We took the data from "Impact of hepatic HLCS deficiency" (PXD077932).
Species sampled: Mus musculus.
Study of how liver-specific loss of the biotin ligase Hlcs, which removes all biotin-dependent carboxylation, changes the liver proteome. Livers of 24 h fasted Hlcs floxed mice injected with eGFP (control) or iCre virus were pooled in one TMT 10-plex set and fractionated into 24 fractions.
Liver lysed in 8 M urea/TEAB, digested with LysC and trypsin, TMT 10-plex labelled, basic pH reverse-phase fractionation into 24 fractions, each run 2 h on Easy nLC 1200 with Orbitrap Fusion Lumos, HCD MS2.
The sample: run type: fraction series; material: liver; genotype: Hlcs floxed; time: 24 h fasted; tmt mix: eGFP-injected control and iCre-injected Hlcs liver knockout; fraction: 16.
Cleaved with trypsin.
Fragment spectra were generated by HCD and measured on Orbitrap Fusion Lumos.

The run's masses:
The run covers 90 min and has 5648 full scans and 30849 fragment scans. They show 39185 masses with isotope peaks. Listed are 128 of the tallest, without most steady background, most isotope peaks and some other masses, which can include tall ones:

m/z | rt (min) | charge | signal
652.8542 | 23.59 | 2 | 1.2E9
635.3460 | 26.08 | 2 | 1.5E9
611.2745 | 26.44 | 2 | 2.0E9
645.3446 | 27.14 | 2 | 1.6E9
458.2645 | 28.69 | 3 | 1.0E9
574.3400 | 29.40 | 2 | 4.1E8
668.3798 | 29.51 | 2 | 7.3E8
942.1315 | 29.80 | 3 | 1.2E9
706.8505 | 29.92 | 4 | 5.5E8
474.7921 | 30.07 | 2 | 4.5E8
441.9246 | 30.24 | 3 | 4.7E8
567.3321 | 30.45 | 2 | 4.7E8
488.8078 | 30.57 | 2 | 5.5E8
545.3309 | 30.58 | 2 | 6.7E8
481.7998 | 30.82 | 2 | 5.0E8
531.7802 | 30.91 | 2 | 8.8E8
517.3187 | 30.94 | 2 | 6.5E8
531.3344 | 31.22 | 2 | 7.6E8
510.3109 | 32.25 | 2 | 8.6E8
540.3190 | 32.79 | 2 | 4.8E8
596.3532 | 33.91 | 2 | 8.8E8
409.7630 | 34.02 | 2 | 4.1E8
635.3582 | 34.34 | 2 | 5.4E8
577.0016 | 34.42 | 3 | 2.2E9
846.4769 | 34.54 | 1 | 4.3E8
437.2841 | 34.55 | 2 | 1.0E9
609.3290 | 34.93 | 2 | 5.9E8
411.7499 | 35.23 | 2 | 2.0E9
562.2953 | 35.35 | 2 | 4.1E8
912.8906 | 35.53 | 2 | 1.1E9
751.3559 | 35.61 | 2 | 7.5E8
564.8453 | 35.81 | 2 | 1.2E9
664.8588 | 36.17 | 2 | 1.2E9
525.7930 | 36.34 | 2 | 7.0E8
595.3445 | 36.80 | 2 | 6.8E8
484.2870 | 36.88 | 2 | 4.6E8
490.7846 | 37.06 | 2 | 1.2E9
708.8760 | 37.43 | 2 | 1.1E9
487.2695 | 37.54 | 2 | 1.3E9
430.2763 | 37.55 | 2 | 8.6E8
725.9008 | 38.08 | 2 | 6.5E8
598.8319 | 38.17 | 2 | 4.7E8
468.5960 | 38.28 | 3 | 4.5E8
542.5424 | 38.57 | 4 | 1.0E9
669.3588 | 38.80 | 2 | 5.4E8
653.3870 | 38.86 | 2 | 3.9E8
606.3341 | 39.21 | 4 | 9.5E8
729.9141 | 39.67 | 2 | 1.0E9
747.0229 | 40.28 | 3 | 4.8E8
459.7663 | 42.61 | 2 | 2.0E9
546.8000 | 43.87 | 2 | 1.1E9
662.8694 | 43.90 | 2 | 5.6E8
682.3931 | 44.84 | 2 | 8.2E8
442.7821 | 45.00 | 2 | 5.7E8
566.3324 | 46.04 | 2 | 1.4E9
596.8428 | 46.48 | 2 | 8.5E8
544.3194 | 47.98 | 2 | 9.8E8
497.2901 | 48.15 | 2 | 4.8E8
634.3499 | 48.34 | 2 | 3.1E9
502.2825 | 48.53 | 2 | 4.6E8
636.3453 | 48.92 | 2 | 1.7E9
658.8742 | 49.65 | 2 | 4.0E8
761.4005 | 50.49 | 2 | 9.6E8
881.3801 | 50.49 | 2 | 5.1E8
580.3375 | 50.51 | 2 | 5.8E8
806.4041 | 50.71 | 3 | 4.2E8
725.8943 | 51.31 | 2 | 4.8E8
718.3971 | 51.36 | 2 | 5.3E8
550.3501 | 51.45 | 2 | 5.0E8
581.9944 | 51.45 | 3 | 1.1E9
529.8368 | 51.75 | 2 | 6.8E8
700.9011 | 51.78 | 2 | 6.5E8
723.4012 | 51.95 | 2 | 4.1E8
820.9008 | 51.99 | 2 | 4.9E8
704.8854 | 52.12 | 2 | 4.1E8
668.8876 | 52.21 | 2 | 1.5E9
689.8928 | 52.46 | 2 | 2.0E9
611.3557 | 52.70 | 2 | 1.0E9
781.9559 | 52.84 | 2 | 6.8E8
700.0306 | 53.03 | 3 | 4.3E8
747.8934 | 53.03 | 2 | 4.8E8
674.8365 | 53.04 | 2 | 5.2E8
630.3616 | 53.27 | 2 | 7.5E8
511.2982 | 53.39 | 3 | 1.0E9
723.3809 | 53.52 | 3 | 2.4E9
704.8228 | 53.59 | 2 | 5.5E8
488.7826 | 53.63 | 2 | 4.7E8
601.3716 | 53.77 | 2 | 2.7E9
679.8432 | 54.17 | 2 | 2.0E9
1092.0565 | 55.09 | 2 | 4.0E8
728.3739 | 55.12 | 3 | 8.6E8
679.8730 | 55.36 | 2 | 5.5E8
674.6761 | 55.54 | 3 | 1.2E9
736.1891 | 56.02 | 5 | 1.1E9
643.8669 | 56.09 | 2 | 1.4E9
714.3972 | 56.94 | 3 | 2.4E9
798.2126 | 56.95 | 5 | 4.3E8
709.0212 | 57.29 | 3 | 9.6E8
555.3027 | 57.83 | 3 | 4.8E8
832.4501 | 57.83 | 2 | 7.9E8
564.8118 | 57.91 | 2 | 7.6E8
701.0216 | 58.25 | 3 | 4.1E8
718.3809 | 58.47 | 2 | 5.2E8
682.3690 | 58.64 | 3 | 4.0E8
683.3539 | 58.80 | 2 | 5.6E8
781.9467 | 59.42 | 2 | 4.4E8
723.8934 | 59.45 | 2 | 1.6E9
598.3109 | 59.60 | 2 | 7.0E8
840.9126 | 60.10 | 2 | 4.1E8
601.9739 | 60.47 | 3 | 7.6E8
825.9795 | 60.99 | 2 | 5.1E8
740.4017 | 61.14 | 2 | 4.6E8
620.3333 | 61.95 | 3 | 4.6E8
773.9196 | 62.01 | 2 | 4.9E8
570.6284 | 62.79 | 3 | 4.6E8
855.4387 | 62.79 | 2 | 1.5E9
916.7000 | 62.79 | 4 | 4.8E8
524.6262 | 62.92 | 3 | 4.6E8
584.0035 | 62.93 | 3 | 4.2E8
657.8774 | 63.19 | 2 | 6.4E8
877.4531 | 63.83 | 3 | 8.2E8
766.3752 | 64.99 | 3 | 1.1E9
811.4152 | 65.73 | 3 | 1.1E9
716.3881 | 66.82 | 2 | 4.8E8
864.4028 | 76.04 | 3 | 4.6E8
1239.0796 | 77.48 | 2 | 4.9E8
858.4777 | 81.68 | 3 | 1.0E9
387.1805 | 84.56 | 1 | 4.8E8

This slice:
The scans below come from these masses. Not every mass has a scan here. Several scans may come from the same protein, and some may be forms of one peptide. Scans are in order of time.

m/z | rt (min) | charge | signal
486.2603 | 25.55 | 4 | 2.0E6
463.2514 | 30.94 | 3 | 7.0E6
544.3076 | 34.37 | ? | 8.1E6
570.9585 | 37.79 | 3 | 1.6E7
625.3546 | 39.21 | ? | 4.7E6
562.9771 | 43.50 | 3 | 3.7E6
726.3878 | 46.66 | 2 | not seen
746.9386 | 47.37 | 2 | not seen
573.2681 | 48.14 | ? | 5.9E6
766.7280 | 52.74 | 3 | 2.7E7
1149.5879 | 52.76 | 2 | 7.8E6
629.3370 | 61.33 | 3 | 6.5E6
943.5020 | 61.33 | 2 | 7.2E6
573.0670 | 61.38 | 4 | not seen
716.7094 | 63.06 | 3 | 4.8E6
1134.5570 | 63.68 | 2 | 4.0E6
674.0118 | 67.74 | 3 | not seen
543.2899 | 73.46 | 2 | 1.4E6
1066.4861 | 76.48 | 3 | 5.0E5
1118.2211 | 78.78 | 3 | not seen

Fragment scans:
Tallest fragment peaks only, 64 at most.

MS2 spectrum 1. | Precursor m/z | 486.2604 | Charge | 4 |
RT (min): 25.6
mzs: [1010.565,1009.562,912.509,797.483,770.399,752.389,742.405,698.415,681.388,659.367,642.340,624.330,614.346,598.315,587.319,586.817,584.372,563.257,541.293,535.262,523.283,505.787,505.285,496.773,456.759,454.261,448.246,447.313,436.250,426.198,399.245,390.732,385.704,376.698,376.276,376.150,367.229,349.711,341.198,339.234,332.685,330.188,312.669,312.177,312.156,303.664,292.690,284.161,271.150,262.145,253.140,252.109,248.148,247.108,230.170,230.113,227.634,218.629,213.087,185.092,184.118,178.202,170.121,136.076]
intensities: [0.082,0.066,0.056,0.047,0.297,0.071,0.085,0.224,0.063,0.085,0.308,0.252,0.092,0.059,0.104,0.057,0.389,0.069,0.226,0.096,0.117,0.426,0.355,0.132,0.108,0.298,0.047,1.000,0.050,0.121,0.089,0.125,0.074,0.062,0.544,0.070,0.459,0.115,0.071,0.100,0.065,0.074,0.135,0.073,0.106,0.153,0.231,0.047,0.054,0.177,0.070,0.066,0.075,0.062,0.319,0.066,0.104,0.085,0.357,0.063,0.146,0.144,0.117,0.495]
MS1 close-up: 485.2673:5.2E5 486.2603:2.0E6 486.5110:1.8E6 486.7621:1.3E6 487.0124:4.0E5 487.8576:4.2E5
Assignment: [TMT6plex]-HSSTQYPDVNHAK[TMT6plex]
Posterior probability: 0.99
From: Malate dehydrogenase, cytoplasmic (Mdh1, P14152)
What each peak is: 136.076 is Y immonium, 184.118 is b1++, 185.092 is PD-CO internal, 213.087 is PD internal, 218.629 is b2-H2O++, 227.634 is b2++, 230.113 is TQ internal, 230.170 is intact tag, 252.109 is NH internal, 262.145 is b3-H2O++, 271.150 is b3++, 292.690 is y3++, 312.156 is PDV internal, 312.669 is b4-H2O++, 339.234 is a1, 341.198 is y4-NH3++, 349.711 is y4++, 367.229 is b1, 376.150 is YPD internal, 376.276 is y1, 376.698 is b5-H2O++, 385.704 is b5++, 390.732 is y5-NH3++, 399.245 is y5++, 426.198 is PDVN internal, 436.250 is b2-H2O, 447.313 is y2, 448.246 is y6-NH3++, 454.261 is b2, 456.759 is y6++, 496.773 is y7-NH3++, 505.285 is y7++, 505.787 is y7++ M+1, 523.283 is b3-H2O, 541.293 is b3, 563.257 is PDVNH internal, 584.372 is y3, 586.817 is y8++, 614.346 is a4, 624.330 is b4-H2O, 642.340 is b4, 681.388 is y4-NH3, 698.415 is y4, 742.405 is a5, 752.389 is b5-H2O, 770.399 is b5, 797.483 is y5, 912.509 is y6, 1009.562 is y7, 1010.565 is y7 M+1

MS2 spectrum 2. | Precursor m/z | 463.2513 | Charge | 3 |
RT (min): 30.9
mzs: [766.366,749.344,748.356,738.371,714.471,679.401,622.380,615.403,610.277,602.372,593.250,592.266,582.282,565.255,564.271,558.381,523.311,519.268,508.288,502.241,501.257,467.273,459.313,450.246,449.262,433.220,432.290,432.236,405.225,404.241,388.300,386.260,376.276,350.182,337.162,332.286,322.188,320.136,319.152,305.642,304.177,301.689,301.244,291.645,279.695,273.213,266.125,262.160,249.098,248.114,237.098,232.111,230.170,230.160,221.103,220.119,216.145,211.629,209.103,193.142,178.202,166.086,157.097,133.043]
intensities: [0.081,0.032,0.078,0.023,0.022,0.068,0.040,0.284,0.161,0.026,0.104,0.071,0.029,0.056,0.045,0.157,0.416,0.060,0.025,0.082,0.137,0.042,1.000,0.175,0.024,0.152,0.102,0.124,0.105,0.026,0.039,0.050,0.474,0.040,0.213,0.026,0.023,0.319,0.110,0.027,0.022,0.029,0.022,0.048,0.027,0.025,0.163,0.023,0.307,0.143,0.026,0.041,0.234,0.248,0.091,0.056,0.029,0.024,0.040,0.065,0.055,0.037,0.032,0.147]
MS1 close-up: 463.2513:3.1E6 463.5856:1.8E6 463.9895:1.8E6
Assignment: QHALC[Carbamidomethyl]VGVM[Oxidation]K[TMT6plex]
Posterior probability: 0.99
From: Malignant T-cell-amplified sequence 1 (Mcts1, Q9DB27)
What each peak is: 133.043 is C(cam) immonium, 157.097 is VG internal, 209.103 is HA internal, 230.160 is y2-CH4SO++, 230.170 is intact tag, 248.114 is b2-H2O, 249.098 is b2-NH3, 262.160 is y2++, 266.125 is b2, 305.642 is b5++, 319.152 is b3-H2O, 320.136 is b3-NH3, 322.188 is HAL internal, 337.162 is b3, 376.276 is y1, 432.236 is b4-H2O, 433.220 is b8++, 450.246 is b4, 459.313 is y2-CH4SO, 523.311 is y2, 558.381 is y3-CH4SO, 582.282 is a5, 592.266 is b5-H2O, 593.250 is b5-NH3, 610.277 is b5, 615.403 is y4-CH4SO, 622.380 is y3, 679.401 is y4, 714.471 is y5-CH4SO, 738.371 is a7, 748.356 is b7-H2O, 749.344 is b7-NH3, 766.366 is b7

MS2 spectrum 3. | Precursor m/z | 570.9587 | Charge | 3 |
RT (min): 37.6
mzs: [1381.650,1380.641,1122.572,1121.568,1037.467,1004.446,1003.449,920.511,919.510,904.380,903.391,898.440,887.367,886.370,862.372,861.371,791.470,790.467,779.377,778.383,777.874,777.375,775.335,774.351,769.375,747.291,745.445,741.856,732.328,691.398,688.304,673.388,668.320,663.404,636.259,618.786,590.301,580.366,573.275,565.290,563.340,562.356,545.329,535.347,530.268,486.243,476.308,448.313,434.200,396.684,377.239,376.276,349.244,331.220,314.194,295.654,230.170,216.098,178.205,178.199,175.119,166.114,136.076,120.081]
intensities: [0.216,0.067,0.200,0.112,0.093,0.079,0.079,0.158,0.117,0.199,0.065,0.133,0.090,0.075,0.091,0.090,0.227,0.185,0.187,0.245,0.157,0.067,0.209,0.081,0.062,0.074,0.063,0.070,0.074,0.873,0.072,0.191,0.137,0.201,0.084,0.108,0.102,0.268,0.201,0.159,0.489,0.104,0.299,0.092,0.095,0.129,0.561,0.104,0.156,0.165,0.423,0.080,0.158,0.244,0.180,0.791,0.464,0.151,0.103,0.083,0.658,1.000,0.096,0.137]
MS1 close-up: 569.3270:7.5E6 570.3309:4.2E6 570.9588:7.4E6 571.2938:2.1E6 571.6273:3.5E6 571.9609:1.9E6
Assignment: [TMT6plex]-FVSQVESDSGDRR
Posterior probability: 0.99
From: Hexokinase-4 (Gck, P52792)
What each peak is: 120.081 is F immonium, 166.114 is y2++, 175.119 is y1, 216.098 is SQ internal, 230.170 is intact tag, 295.654 is y5++, 314.194 is y2-NH3, 331.220 is y2, 349.244 is a1, 377.239 is b1, 396.684 is y7++, 448.313 is a2, 476.308 is b2, 486.243 is y4-NH3, 535.347 is a3, 545.329 is b3-H2O, 563.340 is b3, 573.275 is y5-NH3, 590.301 is y5, 663.404 is a4, 673.388 is b4-H2O, 688.304 is y6-NH3, 691.398 is b4, 774.351 is y7-H2O, 775.335 is y7-NH3, 790.467 is b5, 903.391 is y8-H2O, 904.380 is y8-NH3, 919.510 is b6, 1003.449 is y9-NH3, 1004.446 is y9-NH3 M+1, 1121.568 is b8, 1380.641 is b11

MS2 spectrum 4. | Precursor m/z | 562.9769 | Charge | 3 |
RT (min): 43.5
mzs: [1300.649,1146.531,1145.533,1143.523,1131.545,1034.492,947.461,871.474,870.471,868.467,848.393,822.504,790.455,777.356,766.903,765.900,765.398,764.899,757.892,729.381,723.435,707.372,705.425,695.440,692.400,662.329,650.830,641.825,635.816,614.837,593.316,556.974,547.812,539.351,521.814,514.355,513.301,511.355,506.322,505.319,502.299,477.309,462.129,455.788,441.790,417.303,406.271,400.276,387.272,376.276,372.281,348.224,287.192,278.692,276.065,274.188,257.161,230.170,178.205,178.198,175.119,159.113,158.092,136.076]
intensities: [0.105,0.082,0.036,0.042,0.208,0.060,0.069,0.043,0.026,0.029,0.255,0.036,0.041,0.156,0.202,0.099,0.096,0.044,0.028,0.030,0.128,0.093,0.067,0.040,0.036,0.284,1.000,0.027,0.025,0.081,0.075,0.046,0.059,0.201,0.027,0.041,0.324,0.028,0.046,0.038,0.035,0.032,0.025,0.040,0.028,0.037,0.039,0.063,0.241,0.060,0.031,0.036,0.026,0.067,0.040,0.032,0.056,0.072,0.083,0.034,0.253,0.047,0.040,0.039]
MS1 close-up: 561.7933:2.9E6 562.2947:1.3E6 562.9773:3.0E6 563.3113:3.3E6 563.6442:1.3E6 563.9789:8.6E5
Assignment: [TMT6plex]-GLRPSVADC[Carbamidomethyl]DIVR
Posterior probability: 0.99
From: Hexokinase-4 (Gck, P52792)
What each peak is: 158.092 is y1-NH3, 175.119 is y1, 230.170 is intact tag, 257.161 is y2-NH3, 274.188 is y2, 276.065 is DC[Carbamidomethyl] internal, 278.692 is b3++, 287.192 is b1, 372.281 is a2, 387.272 is y3, 400.276 is b2, 455.788 is b7++, 462.129 is ADC[Carbamidomethyl]D internal, 502.299 is y4, 513.301 is b8++, 539.351 is b3-NH3, 556.974 is prec-H2O+++, 593.316 is b9++, 635.816 is y11-NH3++, 641.825 is b10-H2O++, 650.830 is b10++, 662.329 is y5, 707.372 is b11++, 723.435 is b5-NH3, 777.356 is y6, 822.504 is b6-NH3, 848.393 is y7, 947.461 is y8, 1034.492 is y9, 1131.545 is y10, 1300.649 is b10

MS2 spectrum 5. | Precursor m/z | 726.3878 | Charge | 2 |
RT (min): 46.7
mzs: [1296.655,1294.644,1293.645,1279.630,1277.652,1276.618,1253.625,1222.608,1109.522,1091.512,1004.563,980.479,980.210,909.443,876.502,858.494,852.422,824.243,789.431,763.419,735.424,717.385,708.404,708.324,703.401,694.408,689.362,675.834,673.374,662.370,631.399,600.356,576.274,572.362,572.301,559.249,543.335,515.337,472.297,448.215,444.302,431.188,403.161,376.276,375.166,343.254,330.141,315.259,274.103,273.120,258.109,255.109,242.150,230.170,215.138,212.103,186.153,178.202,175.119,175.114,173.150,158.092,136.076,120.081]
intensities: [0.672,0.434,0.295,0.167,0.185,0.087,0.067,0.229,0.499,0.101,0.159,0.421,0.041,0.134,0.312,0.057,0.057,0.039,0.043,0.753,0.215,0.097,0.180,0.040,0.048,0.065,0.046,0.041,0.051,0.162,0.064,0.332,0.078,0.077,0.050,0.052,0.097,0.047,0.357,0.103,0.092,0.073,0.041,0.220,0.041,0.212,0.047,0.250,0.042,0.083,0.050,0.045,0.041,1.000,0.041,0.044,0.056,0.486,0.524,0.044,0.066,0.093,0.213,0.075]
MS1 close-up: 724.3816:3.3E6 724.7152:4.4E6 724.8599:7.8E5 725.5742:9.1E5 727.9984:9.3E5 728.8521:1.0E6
Assignment: [TMT6plex]-IEAGYIQTGDR
Posterior probability: 0.99
From: HBS1-like protein (Hbs1l, Q69ZS7)
What each peak is: 136.076 is Y immonium, 158.092 is y1-NH3, 175.119 is y1, 230.170 is intact tag, 242.150 is IQ internal, 258.109 is EAG internal, 273.120 is y2-NH3, 274.103 is TGD internal, 315.259 is a1, 330.141 is y3-NH3, 343.254 is b1, 431.188 is y4-NH3, 444.302 is a2, 448.215 is y4, 472.297 is b2, 515.337 is a3, 543.335 is b3, 559.249 is y5-NH3, 572.362 is a4, 576.274 is y5, 600.356 is b4, 689.362 is y6, 717.385 is prec-H2O++, 735.424 is a5, 763.419 is b5, 852.422 is y7, 858.494 is b6-H2O, 876.502 is b6, 909.443 is y8, 980.479 is y9, 1004.563 is b7, 1091.512 is y10-H2O, 1109.522 is y10, 1277.652 is b10

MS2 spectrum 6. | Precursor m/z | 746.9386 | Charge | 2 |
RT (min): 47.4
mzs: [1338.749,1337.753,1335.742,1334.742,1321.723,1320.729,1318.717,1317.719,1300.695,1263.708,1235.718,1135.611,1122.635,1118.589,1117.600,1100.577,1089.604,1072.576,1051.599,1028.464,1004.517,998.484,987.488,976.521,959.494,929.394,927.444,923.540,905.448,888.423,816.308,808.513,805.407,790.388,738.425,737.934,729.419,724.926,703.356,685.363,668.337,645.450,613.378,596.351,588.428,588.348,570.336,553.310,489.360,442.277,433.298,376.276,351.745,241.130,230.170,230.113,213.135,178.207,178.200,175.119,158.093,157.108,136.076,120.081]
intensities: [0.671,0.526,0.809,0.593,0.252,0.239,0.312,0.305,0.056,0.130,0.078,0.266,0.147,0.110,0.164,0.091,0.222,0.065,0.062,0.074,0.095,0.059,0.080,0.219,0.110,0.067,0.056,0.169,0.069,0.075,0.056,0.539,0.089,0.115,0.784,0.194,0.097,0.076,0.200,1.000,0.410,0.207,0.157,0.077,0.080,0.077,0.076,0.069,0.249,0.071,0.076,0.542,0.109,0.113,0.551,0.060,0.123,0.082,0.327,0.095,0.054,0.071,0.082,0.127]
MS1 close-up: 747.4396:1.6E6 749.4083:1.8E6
Assignment: RTIAQDYGVLK[TMT6plex]
Posterior probability: 0.99
From: Peroxiredoxin-1 (Prdx1, P35700)
What each peak is: 136.076 is Y immonium, 230.170 is intact tag, 241.130 is b2-NH3, 376.276 is y1, 442.277 is b4, 489.360 is y2, 553.310 is b5-NH3, 570.336 is b5, 588.428 is y3, 645.450 is y4, 668.337 is b6-NH3, 685.363 is b6, 737.934 is prec-H2O++, 738.425 is prec-NH3++, 808.513 is y5, 888.423 is b8-NH3, 905.448 is b8, 923.540 is y6, 976.521 is a9, 987.488 is b9-NH3, 1004.517 is b9, 1051.599 is y7, 1089.604 is a10, 1100.577 is b10-NH3, 1117.600 is b10, 1122.635 is y8, 1235.718 is y9

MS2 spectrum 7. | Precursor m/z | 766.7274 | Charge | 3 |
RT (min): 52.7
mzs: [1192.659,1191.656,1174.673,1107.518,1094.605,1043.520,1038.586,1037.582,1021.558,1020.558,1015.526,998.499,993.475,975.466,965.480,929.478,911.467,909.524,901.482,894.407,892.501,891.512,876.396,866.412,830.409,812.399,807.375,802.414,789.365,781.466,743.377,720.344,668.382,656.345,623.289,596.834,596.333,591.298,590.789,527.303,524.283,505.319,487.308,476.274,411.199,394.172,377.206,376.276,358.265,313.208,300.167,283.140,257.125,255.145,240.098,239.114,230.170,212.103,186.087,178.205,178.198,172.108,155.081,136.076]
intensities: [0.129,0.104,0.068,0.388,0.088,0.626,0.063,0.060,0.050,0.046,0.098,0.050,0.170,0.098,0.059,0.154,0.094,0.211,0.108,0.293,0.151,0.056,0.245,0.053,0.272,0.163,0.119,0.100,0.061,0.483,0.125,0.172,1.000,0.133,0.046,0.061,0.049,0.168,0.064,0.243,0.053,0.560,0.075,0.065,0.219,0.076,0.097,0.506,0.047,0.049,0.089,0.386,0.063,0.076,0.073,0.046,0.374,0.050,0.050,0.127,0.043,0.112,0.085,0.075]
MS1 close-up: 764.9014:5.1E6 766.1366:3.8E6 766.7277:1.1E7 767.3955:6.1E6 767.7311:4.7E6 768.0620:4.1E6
Assignment: [TMT6plex]-M[Oxidation]VDESSVNPGQQLYEK[TMT6plex]
Posterior probability: 0.99
From: Hexokinase-4 (Gck, P52792)
What each peak is: 136.076 is Y immonium, 155.081 is PG internal, 186.087 is GQ internal, 212.103 is NP internal, 230.170 is intact tag, 257.125 is QQ internal, 283.140 is PGQ internal, 358.265 is y1-H2O, 376.276 is y1, 377.206 is b1, 411.199 is PGQQ internal, 476.274 is b2, 487.308 is y2-H2O, 505.319 is y2, 524.283 is PGQQL internal, 527.303 is b3-CH4SO, 591.298 is b3, 596.333 is y8++, 596.834 is y8++ M+1, 656.345 is b4-CH4SO, 668.382 is y3, 720.344 is b4, 743.377 is b5-CH4SO, 781.466 is y4, 789.365 is b5-H2O, 807.375 is b5, 830.409 is b6-CH4SO, 866.412 is a6, 876.396 is b6-H2O, 891.512 is y5-H2O, 892.501 is y5-NH3, 894.407 is b6, 909.524 is y5, 929.478 is b7-CH4SO, 965.480 is a7, 975.466 is b7-H2O, 993.475 is b7, 1020.558 is y6-NH3, 1021.558 is y6-NH3 M+1, 1037.582 is y6, 1038.586 is y6 M+1, 1043.520 is b8-CH4SO, 1094.605 is y7, 1107.518 is b8, 1191.656 is y8, 1192.659 is y8 M+1

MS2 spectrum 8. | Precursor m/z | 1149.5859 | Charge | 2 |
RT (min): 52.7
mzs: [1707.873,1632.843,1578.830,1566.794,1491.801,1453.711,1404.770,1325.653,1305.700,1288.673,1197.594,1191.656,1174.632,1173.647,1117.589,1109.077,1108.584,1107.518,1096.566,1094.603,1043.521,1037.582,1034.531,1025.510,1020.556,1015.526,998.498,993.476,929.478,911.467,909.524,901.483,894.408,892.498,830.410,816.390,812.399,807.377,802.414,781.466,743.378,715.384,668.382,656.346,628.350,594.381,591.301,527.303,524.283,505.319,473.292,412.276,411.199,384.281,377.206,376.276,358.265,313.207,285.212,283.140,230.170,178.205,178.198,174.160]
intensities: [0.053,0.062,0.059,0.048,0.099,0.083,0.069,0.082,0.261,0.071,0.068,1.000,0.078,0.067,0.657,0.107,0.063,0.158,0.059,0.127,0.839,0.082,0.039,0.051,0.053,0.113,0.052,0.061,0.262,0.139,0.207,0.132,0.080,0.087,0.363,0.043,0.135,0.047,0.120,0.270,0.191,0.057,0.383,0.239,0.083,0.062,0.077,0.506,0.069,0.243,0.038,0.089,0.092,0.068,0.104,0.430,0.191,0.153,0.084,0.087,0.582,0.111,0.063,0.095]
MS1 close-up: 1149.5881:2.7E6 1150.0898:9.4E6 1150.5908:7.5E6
Same neutral mass as scan 7, at another charge and at about the same time. The peaks in common include that scan's y1, y2, y3, y4, y5, y6, y7 and y8.
Assignment: [TMT6plex]-M[Oxidation]VDESSVNPGQQLYEK[TMT6plex]
Posterior probability: 0.99
From: Hexokinase-4 (Gck, P52792)
What each peak is: 230.170 is intact tag, 283.140 is PGQ internal, 358.265 is y1-H2O, 376.276 is y1, 377.206 is b1, 411.199 is PGQQ internal, 412.276 is b2-CH4SO, 505.319 is y2, 524.283 is PGQQL internal, 527.303 is b3-CH4SO, 591.301 is b3, 656.346 is b4-CH4SO, 668.382 is y3, 743.378 is b5-CH4SO, 781.466 is y4, 807.377 is b5, 830.410 is b6-CH4SO, 892.498 is y5-NH3, 894.408 is b6, 909.524 is y5, 929.478 is b7-CH4SO, 993.476 is b7, 1020.556 is y6-NH3, 1037.582 is y6, 1043.521 is b8-CH4SO, 1094.603 is y7, 1107.518 is b8, 1117.589 is prec-CH4SO++, 1173.647 is y8-H2O, 1174.632 is y8-NH3, 1191.656 is y8, 1197.594 is b10-CH4SO, 1288.673 is y9-NH3, 1305.700 is y9, 1325.653 is b11-CH4SO, 1404.770 is y10, 1453.711 is b12-CH4SO, 1491.801 is y11, 1566.794 is b13-CH4SO, 1578.830 is y12, 1707.873 is y13

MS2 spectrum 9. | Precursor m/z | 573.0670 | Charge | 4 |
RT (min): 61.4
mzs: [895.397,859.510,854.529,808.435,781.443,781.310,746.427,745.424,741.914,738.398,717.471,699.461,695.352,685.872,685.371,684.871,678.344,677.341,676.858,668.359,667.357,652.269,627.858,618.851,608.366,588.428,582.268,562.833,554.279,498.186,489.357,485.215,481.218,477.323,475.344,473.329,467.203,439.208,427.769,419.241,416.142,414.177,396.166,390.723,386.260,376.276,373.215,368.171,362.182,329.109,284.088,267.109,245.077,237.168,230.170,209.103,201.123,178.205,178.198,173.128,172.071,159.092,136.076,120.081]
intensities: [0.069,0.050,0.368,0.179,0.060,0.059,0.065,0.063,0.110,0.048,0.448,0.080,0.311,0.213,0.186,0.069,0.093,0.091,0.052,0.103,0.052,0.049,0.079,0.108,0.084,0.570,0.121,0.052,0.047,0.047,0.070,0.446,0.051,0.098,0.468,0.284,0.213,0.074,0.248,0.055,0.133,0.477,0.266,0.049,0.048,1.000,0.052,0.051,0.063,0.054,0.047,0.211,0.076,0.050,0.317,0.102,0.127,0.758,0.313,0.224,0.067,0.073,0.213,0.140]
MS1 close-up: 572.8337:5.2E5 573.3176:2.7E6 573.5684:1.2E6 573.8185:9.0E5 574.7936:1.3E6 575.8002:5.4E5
Assignment: EFHAPLIIDENGVHELVK[TMT6plex]
Posterior probability: 0.99
From: UDP-N-acetylhexosamine pyrophosphorylase (Uap1, Q91YN5)
What each peak is: 120.081 is F immonium, 172.071 is NG internal, 209.103 is HA internal, 230.170 is intact tag, 245.077 is DE internal, 267.109 is HE internal, 376.276 is y1, 396.166 is b3-H2O, 414.177 is b3, 416.142 is DENG internal, 419.241 is HAPL internal, 427.769 is y5++, 467.203 is b4-H2O, 475.344 is y2, 485.215 is b4, 562.833 is y8++, 582.268 is b5, 588.428 is y3, 667.357 is a6, 677.341 is b6-H2O, 684.871 is y10++, 695.352 is b6, 699.461 is y4-H2O, 717.471 is y4, 808.435 is b7, 854.529 is y5

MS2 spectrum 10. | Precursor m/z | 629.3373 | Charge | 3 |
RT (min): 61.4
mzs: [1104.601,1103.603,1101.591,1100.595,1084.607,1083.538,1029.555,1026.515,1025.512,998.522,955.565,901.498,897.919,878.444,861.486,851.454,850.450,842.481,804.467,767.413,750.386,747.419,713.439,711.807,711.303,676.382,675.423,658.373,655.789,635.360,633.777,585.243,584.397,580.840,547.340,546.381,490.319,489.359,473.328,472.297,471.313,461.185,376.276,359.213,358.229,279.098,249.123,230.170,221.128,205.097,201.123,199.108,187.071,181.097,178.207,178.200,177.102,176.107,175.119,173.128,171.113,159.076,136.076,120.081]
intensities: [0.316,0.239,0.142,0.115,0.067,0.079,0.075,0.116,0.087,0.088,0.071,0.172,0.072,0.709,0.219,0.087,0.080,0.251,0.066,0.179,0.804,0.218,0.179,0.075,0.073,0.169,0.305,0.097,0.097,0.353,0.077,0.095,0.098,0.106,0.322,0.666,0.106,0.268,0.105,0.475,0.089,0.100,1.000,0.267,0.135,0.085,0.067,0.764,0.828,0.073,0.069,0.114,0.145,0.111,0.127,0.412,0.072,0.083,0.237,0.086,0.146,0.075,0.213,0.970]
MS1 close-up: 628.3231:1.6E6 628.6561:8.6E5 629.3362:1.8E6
Assignment: [TMT6plex]-EIYDQFGEEGLK[TMT6plex]
Posterior probability: 0.99
From: DnaJ homolog subfamily B member 4 (Dnajb4, Q9D832)
What each peak is: 120.081 is F immonium, 136.076 is Y immonium, 159.076 is GE-CO internal, 171.113 is GL internal, 177.102 is FG-CO internal, 187.071 is GE internal, 205.097 is FG internal, 230.170 is intact tag, 279.098 is YD internal, 359.213 is b1, 376.276 is y1, 472.297 is b2, 489.359 is y2, 546.381 is y3, 635.360 is b3, 675.423 is y4, 750.386 is b4, 804.467 is y5, 850.450 is a5, 851.454 is a5 M+1, 861.486 is y6, 878.444 is b5, 1025.512 is b6

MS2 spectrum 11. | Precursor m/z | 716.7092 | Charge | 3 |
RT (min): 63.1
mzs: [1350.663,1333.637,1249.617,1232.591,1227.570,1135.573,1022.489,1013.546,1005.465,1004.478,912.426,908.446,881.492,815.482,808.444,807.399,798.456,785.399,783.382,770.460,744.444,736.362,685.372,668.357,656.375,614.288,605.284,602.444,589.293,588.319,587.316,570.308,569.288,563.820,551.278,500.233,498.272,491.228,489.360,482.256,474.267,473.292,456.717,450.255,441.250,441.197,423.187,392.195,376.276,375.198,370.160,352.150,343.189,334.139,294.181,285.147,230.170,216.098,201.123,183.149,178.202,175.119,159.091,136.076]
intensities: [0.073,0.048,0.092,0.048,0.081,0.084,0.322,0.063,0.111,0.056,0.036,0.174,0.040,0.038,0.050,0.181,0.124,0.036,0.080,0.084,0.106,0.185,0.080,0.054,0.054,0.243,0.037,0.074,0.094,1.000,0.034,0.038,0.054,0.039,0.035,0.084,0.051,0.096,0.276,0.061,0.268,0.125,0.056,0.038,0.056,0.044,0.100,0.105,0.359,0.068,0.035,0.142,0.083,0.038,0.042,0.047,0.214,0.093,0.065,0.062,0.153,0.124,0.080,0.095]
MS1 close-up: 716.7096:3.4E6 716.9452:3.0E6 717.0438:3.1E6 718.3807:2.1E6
Assignment: K[TMT6plex]DDPLTNLNTAFDVAER
Posterior probability: 0.95
From: Alpha-actinin-1 (Actn1, Q7TPR4)
What each peak is: 175.119 is y1, 216.098 is TN internal, 230.170 is intact tag, 334.139 is AFD internal, 343.189 is b4++, 375.198 is y3, 441.197 is DDPL internal, 441.250 is b6-H2O++, 450.255 is b6++, 473.292 is b2, 474.267 is y4, 498.272 is b7-H2O++, 563.820 is b8++, 570.308 is b3-H2O, 588.319 is b3, 589.293 is y5, 685.372 is b4, 736.362 is y6, 770.460 is a5, 798.456 is b5, 807.399 is y7, 881.492 is b6-H2O, 908.446 is y8, 1004.478 is y9-H2O, 1005.465 is y9-NH3, 1013.546 is b7, 1022.489 is y9, 1135.573 is y10, 1232.591 is y11-NH3, 1249.617 is y11, 1333.637 is y12-NH3, 1350.663 is y12

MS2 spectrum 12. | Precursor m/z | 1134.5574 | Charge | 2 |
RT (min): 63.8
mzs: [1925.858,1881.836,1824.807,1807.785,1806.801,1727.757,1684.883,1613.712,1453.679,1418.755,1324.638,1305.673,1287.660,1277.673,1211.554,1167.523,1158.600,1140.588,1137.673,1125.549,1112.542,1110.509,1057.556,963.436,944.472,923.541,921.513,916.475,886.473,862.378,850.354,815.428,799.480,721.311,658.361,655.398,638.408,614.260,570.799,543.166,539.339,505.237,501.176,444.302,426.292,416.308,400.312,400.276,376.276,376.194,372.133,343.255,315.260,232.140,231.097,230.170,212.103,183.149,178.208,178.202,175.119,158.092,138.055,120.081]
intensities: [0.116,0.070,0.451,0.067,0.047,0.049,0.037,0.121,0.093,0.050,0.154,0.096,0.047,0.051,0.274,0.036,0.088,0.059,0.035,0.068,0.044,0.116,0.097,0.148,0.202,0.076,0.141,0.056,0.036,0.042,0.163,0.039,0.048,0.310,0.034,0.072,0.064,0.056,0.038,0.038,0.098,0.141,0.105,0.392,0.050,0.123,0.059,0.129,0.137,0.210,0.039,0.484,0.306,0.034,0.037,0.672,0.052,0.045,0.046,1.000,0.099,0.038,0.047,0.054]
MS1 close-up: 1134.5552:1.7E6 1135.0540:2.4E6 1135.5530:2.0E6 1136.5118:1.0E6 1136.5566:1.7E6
Assignment: [TMT6plex]-LTPNC[Carbamidomethyl]EITFIESEEGSGR
Posterior probability: 0.99
From: Hexokinase-4 (Gck, P52792)
What each peak is: 120.081 is F immonium, 158.092 is y1-NH3, 175.119 is y1, 212.103 is PN internal, 230.170 is intact tag, 232.140 is y2, 315.260 is a1, 343.255 is b1, 372.133 is PNC[Carbamidomethyl] internal, 376.194 is y4, 416.308 is a2, 426.292 is b2-H2O, 444.302 is b2, 501.176 is PNC[Carbamidomethyl]E internal, 505.237 is y5, 614.260 is PNC[Carbamidomethyl]EI internal, 655.398 is b4, 721.311 is y7, 815.428 is b5, 850.354 is y8, 916.475 is a6, 944.472 is b6, 963.436 is y9, 1057.556 is b7, 1110.509 is y10, 1125.549 is prec-H2O++, 1140.588 is b8-H2O, 1158.600 is b8, 1211.554 is y11, 1277.673 is a9, 1287.660 is b9-H2O, 1305.673 is b9, 1324.638 is y12, 1418.755 is b10, 1453.679 is y13, 1613.712 is y14, 1727.757 is y15, 1806.801 is y16-H2O, 1807.785 is y16-NH3, 1824.807 is y16, 1925.858 is y17

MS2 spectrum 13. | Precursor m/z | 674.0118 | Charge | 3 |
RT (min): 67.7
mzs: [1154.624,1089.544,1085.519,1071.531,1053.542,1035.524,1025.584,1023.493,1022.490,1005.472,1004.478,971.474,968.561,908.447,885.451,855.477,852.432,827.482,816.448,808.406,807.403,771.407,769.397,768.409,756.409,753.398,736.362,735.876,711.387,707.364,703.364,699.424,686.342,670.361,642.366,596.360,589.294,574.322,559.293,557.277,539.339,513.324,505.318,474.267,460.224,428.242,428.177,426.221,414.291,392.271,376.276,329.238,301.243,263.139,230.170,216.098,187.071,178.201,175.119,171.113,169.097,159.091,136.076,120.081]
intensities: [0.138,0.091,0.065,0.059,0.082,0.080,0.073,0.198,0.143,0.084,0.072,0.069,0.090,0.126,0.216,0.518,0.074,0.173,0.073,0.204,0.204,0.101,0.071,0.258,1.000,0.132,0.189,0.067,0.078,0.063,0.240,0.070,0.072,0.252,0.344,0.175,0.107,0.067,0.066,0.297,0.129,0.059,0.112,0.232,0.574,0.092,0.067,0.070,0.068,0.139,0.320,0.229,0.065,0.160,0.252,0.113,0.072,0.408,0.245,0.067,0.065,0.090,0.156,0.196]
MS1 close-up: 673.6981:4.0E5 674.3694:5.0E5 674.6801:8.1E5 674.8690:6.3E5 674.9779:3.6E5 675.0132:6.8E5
Against scan 11, this peptide measures about 128.09 Da lighter. The peaks in common include scan 11's y1, y4, y5, y6, y7, y8 and y9. Moved by the same mass: that scan's b3 to 460.224 (b2 here), b4 to 557.277 (b3 here), b5 to 670.361 (b4 here), b7 to 885.451 (b6 here).
Assignment: [TMT6plex]-DDPLTNLNTAFDVAER
Posterior probability: 0.99
From: Alpha-actinin-1 (Actn1, Q7TPR4)
What each peak is: 120.081 is F immonium, 175.119 is y1, 230.170 is intact tag, 460.224 is b2, 474.267 is y4, 557.277 is b3, 589.294 is y5, 642.366 is a4, 670.361 is b4, 736.362 is y6, 753.398 is b5-H2O, 771.407 is b5, 807.403 is y7, 808.406 is y7 M+1, 885.451 is b6, 908.447 is y8, 1004.478 is y9-H2O, 1005.472 is y9-NH3, 1022.490 is y9

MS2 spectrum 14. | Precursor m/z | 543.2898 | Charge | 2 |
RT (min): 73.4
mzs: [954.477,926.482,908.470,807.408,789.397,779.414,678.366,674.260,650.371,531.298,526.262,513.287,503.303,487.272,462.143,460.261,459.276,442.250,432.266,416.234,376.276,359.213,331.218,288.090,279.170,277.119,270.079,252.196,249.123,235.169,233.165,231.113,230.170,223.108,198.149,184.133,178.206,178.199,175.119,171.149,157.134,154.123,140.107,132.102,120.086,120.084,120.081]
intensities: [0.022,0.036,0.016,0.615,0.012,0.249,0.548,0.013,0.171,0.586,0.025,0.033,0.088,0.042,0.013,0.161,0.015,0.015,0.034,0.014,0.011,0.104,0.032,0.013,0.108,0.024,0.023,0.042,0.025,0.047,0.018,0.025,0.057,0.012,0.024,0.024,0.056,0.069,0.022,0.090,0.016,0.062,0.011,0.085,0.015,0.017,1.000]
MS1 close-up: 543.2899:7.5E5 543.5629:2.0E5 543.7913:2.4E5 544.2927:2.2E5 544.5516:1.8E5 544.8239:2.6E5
Assignment: [TMT6plex]-ETAFEFL
Posterior probability: 0.99
From: Malate dehydrogenase, cytoplasmic (Mdh1, P14152)
What each peak is: 120.081 is F immonium, 132.102 is y1, 230.170 is intact tag, 249.123 is FE-CO internal, 277.119 is FE internal, 279.170 is y2, 331.218 is a1, 359.213 is b1, 432.266 is a2, 442.250 is b2-H2O, 460.261 is b2, 503.303 is a3, 513.287 is b3-H2O, 531.298 is b3, 650.371 is a4, 678.366 is b4, 779.414 is a5, 789.397 is b5-H2O, 807.408 is b5, 926.482 is a6, 954.477 is b6

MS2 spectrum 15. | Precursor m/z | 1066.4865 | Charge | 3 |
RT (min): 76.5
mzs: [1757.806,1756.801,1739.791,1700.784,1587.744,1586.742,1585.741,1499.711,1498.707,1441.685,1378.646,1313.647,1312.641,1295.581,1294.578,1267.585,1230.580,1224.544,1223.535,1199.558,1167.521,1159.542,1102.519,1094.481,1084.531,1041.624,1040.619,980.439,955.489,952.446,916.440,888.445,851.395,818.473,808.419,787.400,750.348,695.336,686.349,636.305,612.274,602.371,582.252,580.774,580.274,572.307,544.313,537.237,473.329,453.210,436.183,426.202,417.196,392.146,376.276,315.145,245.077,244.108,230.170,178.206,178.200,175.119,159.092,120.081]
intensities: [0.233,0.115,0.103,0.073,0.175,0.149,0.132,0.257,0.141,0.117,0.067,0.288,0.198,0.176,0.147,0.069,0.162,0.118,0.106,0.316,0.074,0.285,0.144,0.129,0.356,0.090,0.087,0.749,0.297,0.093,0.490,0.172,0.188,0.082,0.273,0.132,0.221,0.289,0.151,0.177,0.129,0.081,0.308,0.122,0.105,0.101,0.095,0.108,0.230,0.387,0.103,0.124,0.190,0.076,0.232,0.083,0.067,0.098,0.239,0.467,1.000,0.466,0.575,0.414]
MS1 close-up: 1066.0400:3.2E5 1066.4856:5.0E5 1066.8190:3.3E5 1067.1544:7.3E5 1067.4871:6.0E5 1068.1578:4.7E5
Assignment: [TMT6plex]-M[Oxidation]C[Carbamidomethyl]VNTEWGAFGNSGELDEFLLEYDR
Posterior probability: 0.99
From: Hexokinase-4 (Gck, P52792)
What each peak is: 120.081 is F immonium, 159.092 is W immonium, 175.119 is y1, 230.170 is intact tag, 244.108 is WG internal, 245.077 is DE internal, 315.145 is WGA internal, 392.146 is DEF internal, 436.183 is y3-NH3, 453.210 is y3, 537.237 is b2, 572.307 is b3-CH4SO, 582.252 is y4, 636.305 is b3, 686.349 is b4-CH4SO, 695.336 is y5, 750.348 is b4, 787.400 is b5-CH4SO, 808.419 is y6, 851.395 is b5, 916.440 is b6-CH4SO, 952.446 is y16++, 955.489 is y7, 980.439 is b6, 1084.531 is y8, 1102.519 is b7-CH4SO, 1159.542 is b8-CH4SO, 1199.558 is y9, 1223.535 is b8, 1224.544 is y21++, 1230.580 is b9-CH4SO, 1294.578 is b9, 1295.581 is b9 M+1, 1312.641 is y10, 1313.647 is y10 M+1, 1441.685 is y11, 1498.707 is y12, 1585.741 is y13, 1586.742 is y13 M+1, 1587.744 is y13 M+2, 1739.791 is y15-NH3, 1756.801 is y15, 1757.806 is y15 M+1

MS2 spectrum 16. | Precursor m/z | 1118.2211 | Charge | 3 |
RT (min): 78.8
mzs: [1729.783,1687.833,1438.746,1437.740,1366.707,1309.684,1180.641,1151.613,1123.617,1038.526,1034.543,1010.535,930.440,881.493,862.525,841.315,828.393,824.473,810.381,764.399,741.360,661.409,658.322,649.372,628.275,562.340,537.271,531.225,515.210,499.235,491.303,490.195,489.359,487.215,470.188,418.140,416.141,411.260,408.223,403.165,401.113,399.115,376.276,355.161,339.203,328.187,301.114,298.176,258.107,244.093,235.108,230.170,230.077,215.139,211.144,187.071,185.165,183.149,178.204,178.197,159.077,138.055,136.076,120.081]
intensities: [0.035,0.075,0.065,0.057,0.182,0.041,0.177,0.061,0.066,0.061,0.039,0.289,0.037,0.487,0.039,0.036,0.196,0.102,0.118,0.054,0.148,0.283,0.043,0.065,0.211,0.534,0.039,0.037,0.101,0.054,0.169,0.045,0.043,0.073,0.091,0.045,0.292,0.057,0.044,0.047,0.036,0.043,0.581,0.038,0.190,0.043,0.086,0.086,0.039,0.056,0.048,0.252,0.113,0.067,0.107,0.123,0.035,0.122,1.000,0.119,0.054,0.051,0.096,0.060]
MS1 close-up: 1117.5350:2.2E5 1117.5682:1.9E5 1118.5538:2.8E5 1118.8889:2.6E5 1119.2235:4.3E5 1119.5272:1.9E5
Assignment: DANDVPIQC[Carbamidomethyl]EISPLISYAGEGLEGYVADK[TMT6plex]
Posterior probability: 0.99
From: UDP-N-acetylhexosamine pyrophosphorylase (Uap1, Q91YN5)
What each peak is: 136.076 is Y immonium, 159.077 is a2, 183.149 is PI-CO internal, 187.071 is b2, 211.144 is PI internal, 230.077 is ND internal, 230.170 is intact tag, 235.108 is YA internal, 244.093 is GEG internal, 258.107 is AGE internal, 298.176 is ISP internal, 301.114 is b3, 339.203 is PIQ internal, 376.276 is y1, 399.115 is b4-NH3, 403.165 is C[Carbamidomethyl]EI internal, 411.260 is ISPL internal, 416.141 is b4, 418.140 is QC[Carbamidomethyl]E internal, 487.215 is a5, 490.195 is C[Carbamidomethyl]EIS internal, 491.303 is y2, 499.235 is PIQC[Carbamidomethyl] internal, 515.210 is b5, 531.225 is IQC[Carbamidomethyl]E internal, 562.340 is y3, 628.275 is PIQC[Carbamidomethyl]E internal, 661.409 is y4, 741.360 is PIQC[Carbamidomethyl]EI internal, 824.473 is y5, 881.493 is y6, 1010.535 is y7, 1123.617 is y8, 1180.641 is y9, 1309.684 is y10, 1366.707 is y11, 1437.740 is y12, 1438.746 is y12 M+1, 1687.833 is y14

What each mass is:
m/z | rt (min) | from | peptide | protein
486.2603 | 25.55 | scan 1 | [TMT6plex]-HSSTQYPDVNHAK[TMT6plex] | Mdh1
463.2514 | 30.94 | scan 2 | QHALC[Carbamidomethyl]VGVM[Oxidation]K[TMT6plex] | Mcts1
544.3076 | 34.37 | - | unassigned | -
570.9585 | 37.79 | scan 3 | [TMT6plex]-FVSQVESDSGDRR | Gck
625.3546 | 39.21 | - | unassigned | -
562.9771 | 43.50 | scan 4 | [TMT6plex]-GLRPSVADC[Carbamidomethyl]DIVR | Gck
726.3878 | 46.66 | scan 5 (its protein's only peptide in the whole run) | [TMT6plex]-IEAGYIQTGDR | Hbs1l (rests on one peptide)
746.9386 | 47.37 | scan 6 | RTIAQDYGVLK[TMT6plex] | Prdx1
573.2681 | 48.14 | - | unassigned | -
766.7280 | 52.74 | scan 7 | [TMT6plex]-M[Oxidation]VDESSVNPGQQLYEK[TMT6plex] | Gck
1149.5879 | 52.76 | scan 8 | [TMT6plex]-M[Oxidation]VDESSVNPGQQLYEK[TMT6plex] | Gck
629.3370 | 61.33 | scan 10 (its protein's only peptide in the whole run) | [TMT6plex]-EIYDQFGEEGLK[TMT6plex] | Dnajb4 (rests on one peptide)
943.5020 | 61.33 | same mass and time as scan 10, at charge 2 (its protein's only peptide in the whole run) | [TMT6plex]-EIYDQFGEEGLK[TMT6plex] | Dnajb4 (rests on one peptide)
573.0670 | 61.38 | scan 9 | EFHAPLIIDENGVHELVK[TMT6plex] | Uap1
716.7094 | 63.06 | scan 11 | K[TMT6plex]DDPLTNLNTAFDVAER | Actn1
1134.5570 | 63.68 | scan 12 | [TMT6plex]-LTPNC[Carbamidomethyl]EITFIESEEGSGR | Gck
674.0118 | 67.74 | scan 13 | [TMT6plex]-DDPLTNLNTAFDVAER | Actn1
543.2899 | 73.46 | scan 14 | [TMT6plex]-ETAFEFL | Mdh1
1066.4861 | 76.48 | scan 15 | [TMT6plex]-M[Oxidation]C[Carbamidomethyl]VNTEWGAFGNSGELDEFLLEYDR | Gck
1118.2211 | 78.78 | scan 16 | DANDVPIQC[Carbamidomethyl]EISPLISYAGEGLEGYVADK[TMT6plex] | Uap1

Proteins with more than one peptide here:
- Scans 1 and 14: 2 peptides of Malate dehydrogenase, cytoplasmic (Mdh1, P14152). These scans cover residues 187-199 and 325-331 of its 334 residues.
- Scans 3, 4, 7, 8, 12 and 15: 5 peptides of Hexokinase-4 (Gck, P52792). These scans cover residues 251-291, 334-346, 356-368 and 430-447 of its 465 residues.
- Scans 9 and 16: 2 peptides of UDP-N-acetylhexosamine pyrophosphorylase (Uap1, Q91YN5). These scans cover residues 473-519 of its 522 residues.
- Scans 11 and 13: 2 peptides of Alpha-actinin-1 (Actn1, Q7TPR4). These scans cover residues 198-214 of its 892 residues.